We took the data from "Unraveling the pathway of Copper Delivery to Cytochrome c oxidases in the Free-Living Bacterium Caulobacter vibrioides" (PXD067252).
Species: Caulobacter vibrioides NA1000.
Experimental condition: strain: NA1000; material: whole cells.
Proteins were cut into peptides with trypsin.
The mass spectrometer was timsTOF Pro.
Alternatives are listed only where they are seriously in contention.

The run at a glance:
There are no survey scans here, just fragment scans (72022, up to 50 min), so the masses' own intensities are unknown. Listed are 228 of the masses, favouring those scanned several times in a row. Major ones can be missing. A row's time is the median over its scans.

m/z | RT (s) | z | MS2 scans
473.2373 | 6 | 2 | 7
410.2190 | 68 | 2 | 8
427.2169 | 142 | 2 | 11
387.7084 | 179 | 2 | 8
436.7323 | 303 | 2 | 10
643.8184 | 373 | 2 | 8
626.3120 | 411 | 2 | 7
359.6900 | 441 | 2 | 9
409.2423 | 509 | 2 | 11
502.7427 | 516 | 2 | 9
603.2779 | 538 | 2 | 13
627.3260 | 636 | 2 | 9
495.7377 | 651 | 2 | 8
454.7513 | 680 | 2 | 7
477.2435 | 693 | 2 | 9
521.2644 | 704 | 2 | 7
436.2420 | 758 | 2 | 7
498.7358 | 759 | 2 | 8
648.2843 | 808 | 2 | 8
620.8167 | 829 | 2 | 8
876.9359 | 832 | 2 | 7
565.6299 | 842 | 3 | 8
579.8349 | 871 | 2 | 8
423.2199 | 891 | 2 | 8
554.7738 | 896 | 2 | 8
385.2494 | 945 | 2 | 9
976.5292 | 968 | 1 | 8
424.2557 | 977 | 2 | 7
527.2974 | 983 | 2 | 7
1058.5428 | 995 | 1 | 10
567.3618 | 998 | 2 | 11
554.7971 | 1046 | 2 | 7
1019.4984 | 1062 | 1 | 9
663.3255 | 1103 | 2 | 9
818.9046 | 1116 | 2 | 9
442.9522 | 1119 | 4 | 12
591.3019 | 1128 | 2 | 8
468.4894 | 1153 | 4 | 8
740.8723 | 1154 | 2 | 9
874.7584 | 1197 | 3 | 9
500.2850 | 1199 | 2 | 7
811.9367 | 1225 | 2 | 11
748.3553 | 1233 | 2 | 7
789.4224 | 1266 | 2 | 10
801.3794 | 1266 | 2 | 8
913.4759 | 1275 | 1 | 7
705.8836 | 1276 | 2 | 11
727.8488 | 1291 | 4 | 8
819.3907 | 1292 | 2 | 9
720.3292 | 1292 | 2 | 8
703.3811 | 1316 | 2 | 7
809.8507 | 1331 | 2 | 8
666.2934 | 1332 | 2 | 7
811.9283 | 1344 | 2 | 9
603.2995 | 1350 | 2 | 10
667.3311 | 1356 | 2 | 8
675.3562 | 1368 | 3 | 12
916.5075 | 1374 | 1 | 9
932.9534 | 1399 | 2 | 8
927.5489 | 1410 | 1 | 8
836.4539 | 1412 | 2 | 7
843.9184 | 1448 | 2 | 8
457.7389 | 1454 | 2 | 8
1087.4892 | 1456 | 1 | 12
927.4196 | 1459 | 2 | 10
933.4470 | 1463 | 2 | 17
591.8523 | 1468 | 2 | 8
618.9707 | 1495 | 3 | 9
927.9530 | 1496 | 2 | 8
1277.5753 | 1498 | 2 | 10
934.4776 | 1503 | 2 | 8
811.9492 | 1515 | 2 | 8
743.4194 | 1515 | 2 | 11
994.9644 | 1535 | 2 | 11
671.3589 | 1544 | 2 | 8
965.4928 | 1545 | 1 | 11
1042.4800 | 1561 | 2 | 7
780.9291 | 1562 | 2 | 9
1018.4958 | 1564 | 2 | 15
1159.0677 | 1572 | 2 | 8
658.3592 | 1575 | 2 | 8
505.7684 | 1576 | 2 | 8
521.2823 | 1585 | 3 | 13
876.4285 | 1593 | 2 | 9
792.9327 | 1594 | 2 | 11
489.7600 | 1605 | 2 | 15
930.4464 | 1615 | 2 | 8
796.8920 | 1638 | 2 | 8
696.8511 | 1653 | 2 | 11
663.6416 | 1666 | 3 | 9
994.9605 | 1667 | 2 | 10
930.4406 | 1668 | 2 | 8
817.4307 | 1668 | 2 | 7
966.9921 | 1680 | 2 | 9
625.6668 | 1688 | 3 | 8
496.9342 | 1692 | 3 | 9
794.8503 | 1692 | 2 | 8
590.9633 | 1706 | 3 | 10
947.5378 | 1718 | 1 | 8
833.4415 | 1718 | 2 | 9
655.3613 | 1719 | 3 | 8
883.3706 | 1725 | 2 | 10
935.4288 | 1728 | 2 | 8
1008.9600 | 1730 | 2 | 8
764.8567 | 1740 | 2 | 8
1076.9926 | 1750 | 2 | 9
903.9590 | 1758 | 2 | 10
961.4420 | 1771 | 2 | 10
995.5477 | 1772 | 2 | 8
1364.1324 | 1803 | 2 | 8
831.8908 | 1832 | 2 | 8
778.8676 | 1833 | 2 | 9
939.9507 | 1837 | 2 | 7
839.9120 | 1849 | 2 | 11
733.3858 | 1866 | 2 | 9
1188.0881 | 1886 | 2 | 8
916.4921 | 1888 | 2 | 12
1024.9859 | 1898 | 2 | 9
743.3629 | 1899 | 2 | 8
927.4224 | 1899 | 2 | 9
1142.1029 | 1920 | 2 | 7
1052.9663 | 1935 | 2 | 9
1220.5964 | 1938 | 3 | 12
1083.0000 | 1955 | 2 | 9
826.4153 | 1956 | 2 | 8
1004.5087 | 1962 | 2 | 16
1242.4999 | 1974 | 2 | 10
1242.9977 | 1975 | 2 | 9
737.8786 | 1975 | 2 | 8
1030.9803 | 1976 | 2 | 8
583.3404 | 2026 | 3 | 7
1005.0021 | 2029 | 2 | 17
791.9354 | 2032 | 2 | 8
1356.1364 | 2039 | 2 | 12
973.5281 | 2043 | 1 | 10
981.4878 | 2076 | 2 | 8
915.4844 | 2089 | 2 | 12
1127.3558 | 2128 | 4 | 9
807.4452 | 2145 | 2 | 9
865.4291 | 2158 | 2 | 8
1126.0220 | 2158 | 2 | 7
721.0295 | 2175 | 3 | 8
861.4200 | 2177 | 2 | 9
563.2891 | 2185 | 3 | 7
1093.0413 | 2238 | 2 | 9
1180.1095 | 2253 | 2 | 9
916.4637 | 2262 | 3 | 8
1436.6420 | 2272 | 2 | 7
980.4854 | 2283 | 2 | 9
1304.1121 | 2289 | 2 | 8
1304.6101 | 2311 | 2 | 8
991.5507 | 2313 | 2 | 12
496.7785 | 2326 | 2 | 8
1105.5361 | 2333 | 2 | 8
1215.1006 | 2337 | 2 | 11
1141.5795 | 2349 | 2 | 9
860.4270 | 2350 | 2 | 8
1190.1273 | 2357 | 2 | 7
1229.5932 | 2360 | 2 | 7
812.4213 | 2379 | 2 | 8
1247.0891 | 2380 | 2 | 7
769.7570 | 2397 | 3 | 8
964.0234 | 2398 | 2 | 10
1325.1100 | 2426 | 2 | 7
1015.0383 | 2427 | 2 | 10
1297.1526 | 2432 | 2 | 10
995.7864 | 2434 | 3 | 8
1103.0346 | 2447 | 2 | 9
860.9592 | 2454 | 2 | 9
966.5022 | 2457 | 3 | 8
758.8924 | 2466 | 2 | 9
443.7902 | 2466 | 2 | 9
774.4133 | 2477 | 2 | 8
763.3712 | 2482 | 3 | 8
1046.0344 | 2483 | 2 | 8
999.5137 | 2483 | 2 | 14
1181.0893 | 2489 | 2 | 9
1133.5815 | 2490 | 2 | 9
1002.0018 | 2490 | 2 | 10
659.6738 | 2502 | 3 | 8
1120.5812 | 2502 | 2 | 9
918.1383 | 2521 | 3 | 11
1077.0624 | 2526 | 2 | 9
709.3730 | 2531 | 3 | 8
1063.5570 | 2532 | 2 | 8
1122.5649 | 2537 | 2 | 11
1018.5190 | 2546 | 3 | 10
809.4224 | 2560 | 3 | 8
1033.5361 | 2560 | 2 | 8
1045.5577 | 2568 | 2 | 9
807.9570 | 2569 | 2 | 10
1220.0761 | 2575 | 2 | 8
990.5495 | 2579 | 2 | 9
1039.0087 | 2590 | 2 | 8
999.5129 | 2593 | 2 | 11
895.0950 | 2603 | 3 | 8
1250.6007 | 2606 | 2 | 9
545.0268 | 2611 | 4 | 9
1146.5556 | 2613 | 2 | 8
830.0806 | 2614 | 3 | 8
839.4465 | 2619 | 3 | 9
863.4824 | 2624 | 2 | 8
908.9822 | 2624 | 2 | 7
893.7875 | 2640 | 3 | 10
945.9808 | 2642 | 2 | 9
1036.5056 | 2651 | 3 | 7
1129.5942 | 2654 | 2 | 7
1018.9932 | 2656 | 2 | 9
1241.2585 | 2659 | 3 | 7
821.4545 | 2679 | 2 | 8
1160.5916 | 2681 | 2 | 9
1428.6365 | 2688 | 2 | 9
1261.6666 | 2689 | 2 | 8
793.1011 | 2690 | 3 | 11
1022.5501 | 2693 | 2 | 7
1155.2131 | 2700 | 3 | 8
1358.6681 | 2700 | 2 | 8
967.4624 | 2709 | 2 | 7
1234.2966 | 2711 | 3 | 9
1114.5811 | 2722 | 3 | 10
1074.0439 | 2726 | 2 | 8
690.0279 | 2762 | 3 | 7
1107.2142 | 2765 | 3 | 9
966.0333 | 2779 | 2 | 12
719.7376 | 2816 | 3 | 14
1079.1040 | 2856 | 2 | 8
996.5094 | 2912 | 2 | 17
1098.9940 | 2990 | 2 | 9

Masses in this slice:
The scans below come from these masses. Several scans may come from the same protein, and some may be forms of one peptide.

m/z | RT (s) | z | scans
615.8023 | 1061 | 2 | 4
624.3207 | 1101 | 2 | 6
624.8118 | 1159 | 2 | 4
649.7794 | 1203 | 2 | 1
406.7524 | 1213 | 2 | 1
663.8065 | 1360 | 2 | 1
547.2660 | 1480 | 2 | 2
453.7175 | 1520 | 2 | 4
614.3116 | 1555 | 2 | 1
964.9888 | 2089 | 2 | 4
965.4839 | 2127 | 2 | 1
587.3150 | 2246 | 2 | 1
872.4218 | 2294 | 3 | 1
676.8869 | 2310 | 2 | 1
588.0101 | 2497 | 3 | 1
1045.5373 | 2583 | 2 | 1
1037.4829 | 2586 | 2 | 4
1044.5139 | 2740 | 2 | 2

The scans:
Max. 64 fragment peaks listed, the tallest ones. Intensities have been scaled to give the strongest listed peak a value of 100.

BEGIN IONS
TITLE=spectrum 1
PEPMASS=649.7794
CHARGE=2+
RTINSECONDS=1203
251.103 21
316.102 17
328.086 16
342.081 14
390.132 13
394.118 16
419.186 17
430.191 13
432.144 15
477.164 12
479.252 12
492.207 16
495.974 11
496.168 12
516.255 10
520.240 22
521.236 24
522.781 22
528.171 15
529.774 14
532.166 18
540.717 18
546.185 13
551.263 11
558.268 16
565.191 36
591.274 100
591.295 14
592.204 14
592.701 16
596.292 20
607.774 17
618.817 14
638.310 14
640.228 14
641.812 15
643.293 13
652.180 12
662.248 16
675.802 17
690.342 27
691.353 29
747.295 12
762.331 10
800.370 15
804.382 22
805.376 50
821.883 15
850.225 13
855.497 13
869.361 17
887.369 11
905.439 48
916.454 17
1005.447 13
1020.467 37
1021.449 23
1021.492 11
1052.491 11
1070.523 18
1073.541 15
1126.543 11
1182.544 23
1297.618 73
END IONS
Assignment: DYDTNVATQ(deam)DR
Confidence: 95%
Also possible: n/a
Peak labels: 419.186 y3 | 520.240 y4 | 591.274 y5 | 690.342 y6 | 804.382 y7 | 905.439 y8 | 1020.467 y9 | 394.118 b3 | 477.164 b4-H2O | 251.103 a2 | 430.191 int. DTNV

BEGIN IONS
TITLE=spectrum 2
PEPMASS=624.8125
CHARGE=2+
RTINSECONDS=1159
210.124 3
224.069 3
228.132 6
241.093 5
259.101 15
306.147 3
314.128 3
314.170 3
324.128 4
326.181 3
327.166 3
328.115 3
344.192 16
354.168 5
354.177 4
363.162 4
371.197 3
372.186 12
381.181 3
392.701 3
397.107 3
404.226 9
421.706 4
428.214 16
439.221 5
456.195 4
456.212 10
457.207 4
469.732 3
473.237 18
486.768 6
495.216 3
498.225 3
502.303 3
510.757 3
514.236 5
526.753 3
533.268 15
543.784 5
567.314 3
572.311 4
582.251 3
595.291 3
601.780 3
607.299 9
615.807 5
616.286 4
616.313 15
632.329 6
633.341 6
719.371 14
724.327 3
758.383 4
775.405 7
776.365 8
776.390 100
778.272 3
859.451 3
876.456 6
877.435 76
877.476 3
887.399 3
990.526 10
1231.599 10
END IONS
Assignment: GSNLTGSVQ(deam)TQR
Confidence: 95%
Also possible: n/a
Peak labels: 404.226 y3 | 533.268 y4 | 632.329 y5 | 719.371 y6 | 776.390 y7 | 877.435 y8 | 439.221 y8++ | 990.526 y9 | 259.101 b3 | 372.186 b4 | 473.237 b5 | 758.383 y7-H2O | 486.768 y9-H2O++ | 543.784 y10-H2O++ | 241.093 b3-H2O | 354.177 b4-H2O | 456.212 b5-NH3 | 344.192 a4 | 615.807 precursor-H2O++ | 228.132 int. NL

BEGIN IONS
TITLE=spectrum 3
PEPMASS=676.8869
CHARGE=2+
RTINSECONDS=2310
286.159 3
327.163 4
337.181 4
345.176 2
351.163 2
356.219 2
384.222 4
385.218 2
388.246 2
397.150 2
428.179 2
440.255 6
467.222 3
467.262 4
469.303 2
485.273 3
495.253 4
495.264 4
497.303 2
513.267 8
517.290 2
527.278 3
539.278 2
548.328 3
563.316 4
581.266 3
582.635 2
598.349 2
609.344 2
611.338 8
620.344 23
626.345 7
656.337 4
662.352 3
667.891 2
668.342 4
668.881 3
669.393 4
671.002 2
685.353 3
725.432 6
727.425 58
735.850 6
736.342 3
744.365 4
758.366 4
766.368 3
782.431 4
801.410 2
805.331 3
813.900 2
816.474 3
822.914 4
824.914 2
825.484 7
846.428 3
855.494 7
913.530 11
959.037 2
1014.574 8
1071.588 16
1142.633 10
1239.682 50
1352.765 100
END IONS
Assignment: IPAGTSVPIVWGR
Confidence: 99%
Also possible: n/a
Peak labels: 517.290 y4 | 727.425 y6 | 913.530 y8 | 1014.574 y9 | 1071.588 y10 | 1142.633 y11 | 1239.682 y12 | 620.344 y12++ | 440.255 b5 | 527.278 b6 | 626.345 b7 | 563.316 y11-NH3++ | 611.338 y12-H2O++ | 667.891 precursor-H2O++ | 1352.765 precursor | 345.176 int. GTSV | 513.267 int. PAGTSV

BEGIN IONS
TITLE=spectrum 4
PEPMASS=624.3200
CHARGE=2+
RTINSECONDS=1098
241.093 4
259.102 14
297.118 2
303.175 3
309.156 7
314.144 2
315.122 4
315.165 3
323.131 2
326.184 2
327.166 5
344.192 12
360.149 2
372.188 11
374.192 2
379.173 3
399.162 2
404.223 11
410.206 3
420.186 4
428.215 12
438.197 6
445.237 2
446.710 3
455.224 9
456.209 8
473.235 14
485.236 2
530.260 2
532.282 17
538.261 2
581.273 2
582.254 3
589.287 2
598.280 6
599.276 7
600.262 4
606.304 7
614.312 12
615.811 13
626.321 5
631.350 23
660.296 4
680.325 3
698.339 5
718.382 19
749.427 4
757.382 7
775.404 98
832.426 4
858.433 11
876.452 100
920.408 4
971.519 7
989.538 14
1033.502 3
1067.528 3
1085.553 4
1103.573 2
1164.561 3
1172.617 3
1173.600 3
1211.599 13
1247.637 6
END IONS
Against scan 2, the neutral mass is about 0.98 Da lighter. Recurring here: scan 2's b3, b4, b5 and y3. Moved by the same mass: scan 2's y4 to 532.282, y5 to 631.350, y6 to 718.382, y7 to 775.404, y8 to 876.452.
Assignment: GSNLTGSVQTQR
Confidence: 99%
Also possible: n/a
Peak labels: 303.175 y2 | 404.223 y3 | 532.282 y4 | 631.350 y5 | 718.382 y6 | 775.404 y7 | 876.452 y8 | 989.538 y9 | 1103.573 y10 | 259.102 b3 | 372.188 b4 | 473.235 b5 | 530.260 b6 | 757.382 y7-H2O | 858.433 y8-H2O | 971.519 y9-H2O | 1085.553 y10-H2O | 1173.600 y11-NH3 | 241.093 b3-H2O | 455.224 b5-H2O | 456.209 b5-NH3 | 599.276 b7-H2O | 600.262 b7-NH3 | 698.339 b8-H2O | 344.192 a4 | 445.237 a5 | 615.811 precursor-NH3++ | 1247.637 precursor | 315.165 int. SNL

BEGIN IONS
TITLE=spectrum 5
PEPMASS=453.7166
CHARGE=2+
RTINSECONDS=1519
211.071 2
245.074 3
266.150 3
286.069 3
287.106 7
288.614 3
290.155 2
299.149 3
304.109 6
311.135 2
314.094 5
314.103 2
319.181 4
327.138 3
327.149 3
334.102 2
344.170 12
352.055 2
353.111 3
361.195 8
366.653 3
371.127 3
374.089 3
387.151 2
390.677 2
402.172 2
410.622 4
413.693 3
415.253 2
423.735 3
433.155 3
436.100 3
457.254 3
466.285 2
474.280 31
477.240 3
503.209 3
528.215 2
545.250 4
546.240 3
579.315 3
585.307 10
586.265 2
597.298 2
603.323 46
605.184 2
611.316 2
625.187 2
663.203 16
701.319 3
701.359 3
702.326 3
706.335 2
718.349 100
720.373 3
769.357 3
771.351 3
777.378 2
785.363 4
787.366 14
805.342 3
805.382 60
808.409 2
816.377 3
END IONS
Assignment: TSDEIWR
Confidence: 99%
Also possible: n/a
Peak labels: 361.195 y2 | 474.280 y3 | 603.323 y4 | 718.349 y5 | 805.382 y6 | 304.109 b3 | 433.155 b4 | 546.240 b5 | 344.170 y2-NH3 | 457.254 y3-NH3 | 585.307 y4-H2O | 701.319 y5-NH3 | 787.366 y6-H2O | 245.074 int. DE

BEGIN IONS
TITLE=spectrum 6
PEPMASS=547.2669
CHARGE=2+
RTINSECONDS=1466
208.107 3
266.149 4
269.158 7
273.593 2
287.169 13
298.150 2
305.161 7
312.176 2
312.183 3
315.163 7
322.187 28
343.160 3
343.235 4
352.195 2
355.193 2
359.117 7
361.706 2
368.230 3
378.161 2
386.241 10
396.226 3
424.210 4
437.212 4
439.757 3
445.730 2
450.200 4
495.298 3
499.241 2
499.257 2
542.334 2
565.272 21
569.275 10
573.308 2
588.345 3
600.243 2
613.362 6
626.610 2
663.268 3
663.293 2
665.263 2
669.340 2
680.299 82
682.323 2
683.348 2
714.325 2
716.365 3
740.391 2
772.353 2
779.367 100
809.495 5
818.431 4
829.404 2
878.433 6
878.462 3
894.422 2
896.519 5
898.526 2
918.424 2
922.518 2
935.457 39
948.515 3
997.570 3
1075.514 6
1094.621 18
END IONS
Assignment: GTGVVDQDFR
Confidence: 99%
Also possible: n/a
Peak labels: 322.187 y2 | 437.212 y3 | 565.272 y4 | 680.299 y5 | 779.367 y6 | 878.433 y7 | 935.457 y8 | 315.163 b4 | 772.353 b8 | 305.161 y2-NH3 | 663.268 y5-NH3 | 918.424 y8-NH3 | 396.226 b5-H2O | 287.169 a4 | 343.160 int. VDQ | 359.117 int. DQD

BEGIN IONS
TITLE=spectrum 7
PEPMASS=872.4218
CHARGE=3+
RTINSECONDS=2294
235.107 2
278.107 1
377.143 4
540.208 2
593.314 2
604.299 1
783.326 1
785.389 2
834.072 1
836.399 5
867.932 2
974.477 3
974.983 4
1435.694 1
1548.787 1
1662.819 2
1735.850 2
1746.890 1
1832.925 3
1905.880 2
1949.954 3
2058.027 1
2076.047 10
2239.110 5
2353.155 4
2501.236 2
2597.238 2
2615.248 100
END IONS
Assignment: DFNYKDVANIAGTGVVDQDFRDR
Confidence: 90%
Also possible: n/a
Peak labels: 593.314 y4 | 836.399 y6 | 1435.694 y13 | 1548.787 y14 | 1662.819 y15 | 1832.925 y17 | 974.477 y18++ | 2076.047 y19 | 2239.110 y20 | 2353.155 y21 | 377.143 b3 | 540.208 b4 | 783.326 b6 | 2058.027 y19-H2O | 235.107 a2 | 2615.248 precursor | 974.983 y18++ 13C

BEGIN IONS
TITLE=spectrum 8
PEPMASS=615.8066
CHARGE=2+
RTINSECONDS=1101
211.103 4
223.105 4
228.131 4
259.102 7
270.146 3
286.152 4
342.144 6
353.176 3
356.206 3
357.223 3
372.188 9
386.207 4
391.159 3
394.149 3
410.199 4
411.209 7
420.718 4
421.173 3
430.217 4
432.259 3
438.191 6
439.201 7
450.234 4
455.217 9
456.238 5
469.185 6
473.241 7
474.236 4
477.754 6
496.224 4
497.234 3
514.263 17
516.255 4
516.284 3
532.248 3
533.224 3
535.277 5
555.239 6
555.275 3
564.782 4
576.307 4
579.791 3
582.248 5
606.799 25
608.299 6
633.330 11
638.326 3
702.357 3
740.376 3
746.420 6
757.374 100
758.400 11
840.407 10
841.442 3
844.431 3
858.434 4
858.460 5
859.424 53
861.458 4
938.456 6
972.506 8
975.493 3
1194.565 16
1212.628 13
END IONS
Assignment: GSNLTGSVQTQ(-nh3)R
Confidence: 15%
Also possible: GSNLTGSVQ(-nh3)TQR (10%); something unlisted (75%)
Localization is not certain.
Peak labels, assuming the first: 286.152 y2 | 859.424 y8 | 430.217 y8++ | 972.506 y9 | 259.102 b3 | 372.188 b4 | 473.241 b5 | 844.431 b9 | 740.376 y7-H2O | 477.754 y9-H2O++ | 535.277 y10-NH3++ | 455.217 b5-H2O | 606.799 precursor-H2O++

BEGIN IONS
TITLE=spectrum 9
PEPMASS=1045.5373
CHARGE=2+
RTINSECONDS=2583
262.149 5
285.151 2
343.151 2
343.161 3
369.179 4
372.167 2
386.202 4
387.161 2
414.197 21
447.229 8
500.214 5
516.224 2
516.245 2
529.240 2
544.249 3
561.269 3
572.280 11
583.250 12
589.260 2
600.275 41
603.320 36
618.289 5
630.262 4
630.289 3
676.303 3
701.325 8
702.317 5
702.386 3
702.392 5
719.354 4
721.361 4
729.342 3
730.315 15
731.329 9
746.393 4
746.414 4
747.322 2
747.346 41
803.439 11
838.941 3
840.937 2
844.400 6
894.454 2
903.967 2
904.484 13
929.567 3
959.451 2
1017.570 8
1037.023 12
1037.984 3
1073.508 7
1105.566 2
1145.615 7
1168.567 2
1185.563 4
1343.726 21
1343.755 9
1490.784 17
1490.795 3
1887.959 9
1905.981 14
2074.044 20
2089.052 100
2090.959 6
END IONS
Assignment: ANVEWFPTQLTTVGVNASR
Confidence: 99%
Also possible: n/a
Peak labels: 262.149 y2 | 447.229 y4 | 603.320 y6 | 702.392 y7 | 803.439 y8 | 904.484 y9 | 1017.570 y10 | 1145.615 y11 | 1343.726 y13 | 1490.795 y14 | 838.941 y15++ | 285.151 b3 | 414.197 b4 | 600.275 b5 | 747.346 b6 | 844.400 b7 | 1073.508 b9 | 894.454 y16-H2O++ | 1887.959 y17-NH3 | 583.250 b5-NH3 | 729.342 b6-H2O | 730.315 b6-NH3 | 1168.567 b10-H2O | 386.202 a4 | 572.280 a5 | 719.354 a6 | 1037.023 precursor-NH3++ | 343.161 int. NVE | 529.240 int. NVEW

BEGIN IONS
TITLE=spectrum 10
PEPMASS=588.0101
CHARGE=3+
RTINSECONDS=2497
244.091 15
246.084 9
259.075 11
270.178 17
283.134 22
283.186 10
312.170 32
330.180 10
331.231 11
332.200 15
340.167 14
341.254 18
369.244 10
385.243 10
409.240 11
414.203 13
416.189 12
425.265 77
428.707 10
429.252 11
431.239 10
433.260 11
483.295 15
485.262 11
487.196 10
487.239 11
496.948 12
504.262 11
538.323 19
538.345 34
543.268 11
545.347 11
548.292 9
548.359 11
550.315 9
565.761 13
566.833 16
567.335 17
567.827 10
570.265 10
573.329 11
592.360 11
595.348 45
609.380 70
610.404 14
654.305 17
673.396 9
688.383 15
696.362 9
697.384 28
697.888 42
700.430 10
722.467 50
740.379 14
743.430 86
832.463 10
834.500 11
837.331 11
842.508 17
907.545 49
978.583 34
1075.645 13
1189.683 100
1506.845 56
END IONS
Assignment: VGVLGFGGPAGQIALLHR
Confidence: 99%
Also possible: n/a
Peak labels: 425.265 y3 | 538.345 y4 | 609.380 y5 | 722.467 y6 | 907.545 y8 | 978.583 y9 | 1075.645 y10 | 538.323 y10++ | 566.833 y11++ | 1189.683 y12 | 595.348 y12++ | 697.384 y14++ | 1506.845 y15 | 369.244 b4 | 573.329 b6 | 592.360 y5-NH3 | 341.254 a4 | 545.347 a6 | 567.335 y11++ 13C | 697.888 y14++ 13C

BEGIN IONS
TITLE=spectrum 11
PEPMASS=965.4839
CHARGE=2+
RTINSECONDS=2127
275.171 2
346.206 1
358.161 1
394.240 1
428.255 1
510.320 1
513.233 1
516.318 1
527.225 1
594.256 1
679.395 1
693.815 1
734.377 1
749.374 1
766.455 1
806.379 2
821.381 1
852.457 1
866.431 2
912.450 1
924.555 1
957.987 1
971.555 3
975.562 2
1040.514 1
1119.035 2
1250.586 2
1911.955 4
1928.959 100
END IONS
Assignment: VTVDLEHNDNIYAVAAGK at M+1
Confidence: 45%
Also possible: VTVDLEHN(deam)DNIYAVAAGK (5%); VTVDLEHNDN(deam)IYAVAAGK (5%); something unlisted (45%)
Peak labels, assuming the first: 275.171 y3 | 346.206 y4 | 516.318 y6 | 1250.586 b11 | 428.255 y5-NH3 | 749.374 y14-NH3++ | 806.379 y15-H2O++ | 1928.959 precursor

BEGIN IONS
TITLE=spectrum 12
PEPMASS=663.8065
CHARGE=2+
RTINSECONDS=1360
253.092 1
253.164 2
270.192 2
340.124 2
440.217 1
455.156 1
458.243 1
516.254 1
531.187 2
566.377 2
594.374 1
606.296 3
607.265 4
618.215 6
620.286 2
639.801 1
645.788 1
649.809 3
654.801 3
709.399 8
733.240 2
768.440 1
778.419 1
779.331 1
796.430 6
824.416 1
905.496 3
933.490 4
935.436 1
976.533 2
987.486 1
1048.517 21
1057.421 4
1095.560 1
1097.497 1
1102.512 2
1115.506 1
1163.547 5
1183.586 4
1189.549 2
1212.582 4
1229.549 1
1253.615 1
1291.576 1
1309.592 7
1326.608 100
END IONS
Assignment: YDDPPRGSYTR
Confidence: 90%
Also possible: n/a
Peak labels: 933.490 y8 | 1048.517 y9 | 1163.547 y10 | 458.243 y8-H2O++ | 516.254 y9-NH3++ | 654.801 precursor-H2O++ | 1326.608 precursor

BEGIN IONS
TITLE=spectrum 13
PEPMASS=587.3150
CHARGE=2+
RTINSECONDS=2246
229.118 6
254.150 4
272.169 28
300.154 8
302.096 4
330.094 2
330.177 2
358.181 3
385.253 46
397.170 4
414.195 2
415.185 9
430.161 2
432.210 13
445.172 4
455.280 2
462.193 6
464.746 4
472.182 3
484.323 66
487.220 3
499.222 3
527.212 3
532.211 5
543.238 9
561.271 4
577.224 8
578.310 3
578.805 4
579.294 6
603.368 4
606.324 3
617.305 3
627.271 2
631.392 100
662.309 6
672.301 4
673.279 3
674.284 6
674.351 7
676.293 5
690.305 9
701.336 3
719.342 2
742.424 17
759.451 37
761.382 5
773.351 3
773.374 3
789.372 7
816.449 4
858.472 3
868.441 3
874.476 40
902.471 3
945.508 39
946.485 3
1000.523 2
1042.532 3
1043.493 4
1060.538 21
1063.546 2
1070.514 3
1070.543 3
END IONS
Assignment: LDADQFVLPR
Confidence: 99%
Also possible: n/a
Peak labels: 272.169 y2 | 385.253 y3 | 484.323 y4 | 631.392 y5 | 759.451 y6 | 874.476 y7 | 945.508 y8 | 1060.538 y9 | 229.118 b2 | 300.154 b3 | 415.185 b4 | 543.238 b5 | 690.305 b6 | 789.372 b7 | 902.471 b8 | 742.424 y6-NH3 | 464.746 y8-NH3++ | 1042.532 y9-H2O | 397.170 b4-H2O | 672.301 b6-H2O | 673.279 b6-NH3 | 662.309 a6 | 761.382 a7 | 578.310 precursor-H2O++ | 578.805 precursor-NH3++ | 302.096 int. DAD | 462.193 int. ADQF

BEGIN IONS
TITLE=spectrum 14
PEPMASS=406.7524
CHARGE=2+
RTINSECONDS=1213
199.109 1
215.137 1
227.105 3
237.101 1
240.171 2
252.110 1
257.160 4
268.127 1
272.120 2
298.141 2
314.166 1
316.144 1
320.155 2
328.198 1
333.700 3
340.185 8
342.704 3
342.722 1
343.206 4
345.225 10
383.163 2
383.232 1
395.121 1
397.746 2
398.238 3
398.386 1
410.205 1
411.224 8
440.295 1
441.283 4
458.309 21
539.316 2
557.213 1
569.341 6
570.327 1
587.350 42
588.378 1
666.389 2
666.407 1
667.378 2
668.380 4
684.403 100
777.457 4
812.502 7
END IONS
Assignment: KPELAVR
Confidence: 99%
Also possible: n/a
Peak labels: 345.225 y3 | 458.309 y4 | 587.350 y5 | 684.403 y6 | 342.704 y6++ | 539.316 b5 | 257.160 y2-NH3 | 328.198 y3-NH3 | 440.295 y4-H2O | 441.283 y4-NH3 | 569.341 y5-H2O | 570.327 y5-NH3 | 666.389 y6-H2O | 667.378 y6-NH3 | 333.700 y6-H2O++ | 397.746 precursor-H2O++ | 398.238 precursor-NH3++ | 812.502 precursor | 340.185 int. PEL | 411.224 int. PELA

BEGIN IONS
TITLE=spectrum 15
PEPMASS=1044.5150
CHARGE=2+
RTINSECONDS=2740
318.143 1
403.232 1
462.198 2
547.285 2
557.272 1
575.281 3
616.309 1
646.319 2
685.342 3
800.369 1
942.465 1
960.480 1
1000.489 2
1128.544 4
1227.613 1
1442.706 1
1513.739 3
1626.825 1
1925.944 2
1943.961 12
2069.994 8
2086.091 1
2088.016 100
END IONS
Assignment: GSPGYIANTVGASIDHELMR
Confidence: 90%
Also possible: n/a
Peak labels: 685.342 y5 | 800.369 y6 | 1000.489 y8 | 1128.544 y10 | 1227.613 y11 | 1442.706 y13 | 1513.739 y14 | 1626.825 y15 | 1943.961 y18 | 462.198 b5 | 575.281 b6 | 646.319 b7 | 960.480 b10 | 1925.944 y18-H2O | 557.272 b6-H2O | 942.465 b10-H2O | 547.285 a6 | 2088.016 precursor | 318.143 int. PGY | 616.309 int. PGYIAN

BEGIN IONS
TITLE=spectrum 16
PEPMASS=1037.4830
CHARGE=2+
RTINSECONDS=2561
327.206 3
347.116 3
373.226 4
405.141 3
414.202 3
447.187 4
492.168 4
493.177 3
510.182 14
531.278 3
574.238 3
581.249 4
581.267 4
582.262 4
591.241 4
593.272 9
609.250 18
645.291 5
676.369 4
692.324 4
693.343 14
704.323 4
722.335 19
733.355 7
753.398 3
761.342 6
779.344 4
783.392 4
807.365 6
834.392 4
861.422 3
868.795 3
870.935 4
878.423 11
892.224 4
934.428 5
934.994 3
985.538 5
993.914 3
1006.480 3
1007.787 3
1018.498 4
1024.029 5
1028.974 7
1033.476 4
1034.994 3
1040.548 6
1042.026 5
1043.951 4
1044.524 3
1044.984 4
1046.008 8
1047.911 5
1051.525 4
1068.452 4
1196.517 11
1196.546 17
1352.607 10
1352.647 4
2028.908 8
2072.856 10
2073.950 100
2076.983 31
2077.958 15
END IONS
Assignment: SSDGYVIGVGANFDVSEAMR
Confidence: 90%
Also possible: n/a
Peak labels: 593.272 y5 | 807.365 y7 | 1196.546 y11 | 1352.607 y13 | 733.355 y14++ | 347.116 b4 | 510.182 b5 | 609.250 b6 | 722.335 b7 | 779.344 b8 | 878.423 b9 | 1006.480 b11 | 492.168 b5-H2O | 591.241 b6-H2O | 704.323 b7-H2O | 761.342 b8-H2O | 1028.974 precursor-NH3++ | 2073.950 precursor

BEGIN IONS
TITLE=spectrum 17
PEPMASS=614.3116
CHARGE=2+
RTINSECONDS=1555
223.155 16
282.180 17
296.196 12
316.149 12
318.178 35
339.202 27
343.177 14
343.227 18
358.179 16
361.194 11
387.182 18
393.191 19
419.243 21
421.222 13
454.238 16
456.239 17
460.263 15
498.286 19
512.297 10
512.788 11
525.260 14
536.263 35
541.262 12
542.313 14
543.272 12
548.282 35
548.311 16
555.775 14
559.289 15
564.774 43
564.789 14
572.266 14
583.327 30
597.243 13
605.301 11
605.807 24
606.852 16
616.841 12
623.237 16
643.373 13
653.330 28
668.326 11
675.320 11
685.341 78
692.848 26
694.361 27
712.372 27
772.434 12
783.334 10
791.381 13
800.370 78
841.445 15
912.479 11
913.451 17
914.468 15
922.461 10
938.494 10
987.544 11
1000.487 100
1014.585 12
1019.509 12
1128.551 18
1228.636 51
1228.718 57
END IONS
Compared with scan 15, the neutral mass is about 860.41 Da lighter. The peaks in common include that scan's y5, y6, y8 and y10.
Assignment: VGASIDHELMR
Confidence: 99%
Also possible: n/a
Peak labels: 419.243 y3 | 548.282 y4 | 685.341 y5 | 343.177 y5++ | 800.370 y6 | 913.451 y7 | 1000.487 y8 | 536.263 y9++ | 1128.551 y10 | 564.774 y10++ | 543.272 b6 | 922.461 b9 | 668.326 y5-NH3 | 783.334 y6-NH3 | 555.775 y10-H2O++ | 525.260 b6-H2O | 605.301 precursor-H2O++ | 316.149 int. SID

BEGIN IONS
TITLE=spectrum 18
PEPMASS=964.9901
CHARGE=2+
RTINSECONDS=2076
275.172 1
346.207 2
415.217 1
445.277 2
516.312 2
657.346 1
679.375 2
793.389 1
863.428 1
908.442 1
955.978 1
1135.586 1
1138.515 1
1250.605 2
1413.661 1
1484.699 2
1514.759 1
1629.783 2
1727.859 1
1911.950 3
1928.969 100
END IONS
Assignment: VTVDLEHNDNIYAVAAGK
Confidence: 99%
Also possible: n/a
Peak labels: 275.172 y3 | 346.207 y4 | 445.277 y5 | 516.312 y6 | 679.375 y7 | 1135.586 y11 | 1514.759 y14 | 1629.783 y15 | 415.217 b4 | 657.346 b6 | 908.442 b8 | 1250.605 b11 | 1413.661 b12 | 1484.699 b13 | 863.428 b16++ | 955.978 precursor-H2O++ | 1928.969 precursor

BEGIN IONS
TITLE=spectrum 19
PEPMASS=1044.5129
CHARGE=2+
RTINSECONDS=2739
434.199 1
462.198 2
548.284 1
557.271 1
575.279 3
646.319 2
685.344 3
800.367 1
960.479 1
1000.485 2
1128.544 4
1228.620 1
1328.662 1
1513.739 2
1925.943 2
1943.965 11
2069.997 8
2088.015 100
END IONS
Same precursor as scan 15 and at about the same time. The peaks in common include scan 15's b7, b10, y5, y6, y8, y10, y14 and y18.
Assignment: GSPGYIANTVGASIDHELMR
Confidence: 99%
Also possible: n/a
Peak labels: 548.284 y4 | 685.344 y5 | 800.367 y6 | 1000.485 y8 | 1128.544 y10 | 1328.662 y12 | 1513.739 y14 | 1943.965 y18 | 462.198 b5 | 575.279 b6 | 646.319 b7 | 960.479 b10 | 1925.943 y18-H2O | 557.271 b6-H2O | 434.199 a5 | 2088.015 precursor

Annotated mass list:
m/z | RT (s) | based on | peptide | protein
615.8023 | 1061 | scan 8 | GSNLTGSVQTQ(-nh3)R (only a guess) | Beta-barrel porin type 2 (A0A0H3C3X1), if the peptide is right
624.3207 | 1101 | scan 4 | GSNLTGSVQTQR | Beta-barrel porin type 2 (A0A0H3C3X1)
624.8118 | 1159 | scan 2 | GSNLTGSVQ(deam)TQR | Beta-barrel porin type 2 (A0A0H3C3X1)
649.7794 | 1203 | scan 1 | DYDTNVATQ(deam)DR | Beta-barrel porin type 2 (A0A0H3C3X1)
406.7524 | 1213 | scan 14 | KPELAVR | Beta-barrel porin type 2 (A0A0H3C3X1)
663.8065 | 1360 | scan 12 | YDDPPRGSYTR | Beta/gamma crystallin family protein (A0A0H3C6F3)
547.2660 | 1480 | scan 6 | GTGVVDQDFR | Beta-barrel porin type 2 (A0A0H3C3X1)
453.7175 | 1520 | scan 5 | TSDEIWR | Beta-barrel porin type 2 (A0A0H3C3X1)
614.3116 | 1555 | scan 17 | VGASIDHELMR | Beta-barrel porin type 2 (A0A0H3C3X1)
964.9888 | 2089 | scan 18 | VTVDLEHNDNIYAVAAGK | Beta-barrel porin type 2 (A0A0H3C3X1)
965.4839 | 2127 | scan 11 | VTVDLEHNDNIYAVAAGK at M+1 (only a guess) | Beta-barrel porin type 2 (A0A0H3C3X1), if the peptide is right
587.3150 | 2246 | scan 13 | LDADQFVLPR | Beta/gamma crystallin family protein (A0A0H3C6F3)
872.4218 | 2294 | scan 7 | DFNYKDVANIAGTGVVDQDFRDR | Beta-barrel porin type 2 (A0A0H3C3X1)
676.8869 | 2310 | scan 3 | IPAGTSVPIVWGR | DUF1648 domain-containing protein (A0A0H3C4J6)
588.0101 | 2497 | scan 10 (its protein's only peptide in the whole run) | VGVLGFGGPAGQIALLHR | Chromate transport protein (A0A0H3C790) (rests on one peptide)
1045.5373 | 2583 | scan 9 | ANVEWFPTQLTTVGVNASR | Beta-barrel porin type 2 (A0A0H3C3X1)
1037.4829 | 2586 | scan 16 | SSDGYVIGVGANFDVSEAMR | Beta-barrel porin type 2 (A0A0H3C3X1)
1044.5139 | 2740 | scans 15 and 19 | GSPGYIANTVGASIDHELMR | Beta-barrel porin type 2 (A0A0H3C3X1)

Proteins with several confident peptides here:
- Scans 1, 2, 4, 5, 6, 7, 9, 14, 15, 16, 17, 18 and 19: 11 peptides of Beta-barrel porin type 2 (CCNA_00162, A0A0H3C3X1). These scans cover residues 62-86, 88-94, 137-148, 194-216, 245-275, 302-320 and 329-348 of its 422 residues. Scans 8 and 11 may belong here too.
- Scans 12 and 13: 2 peptides of Beta/gamma crystallin family protein (CCNA_01076, A0A0H3C6F3). These scans cover residues 35-45 and 181-190 of its 203 residues.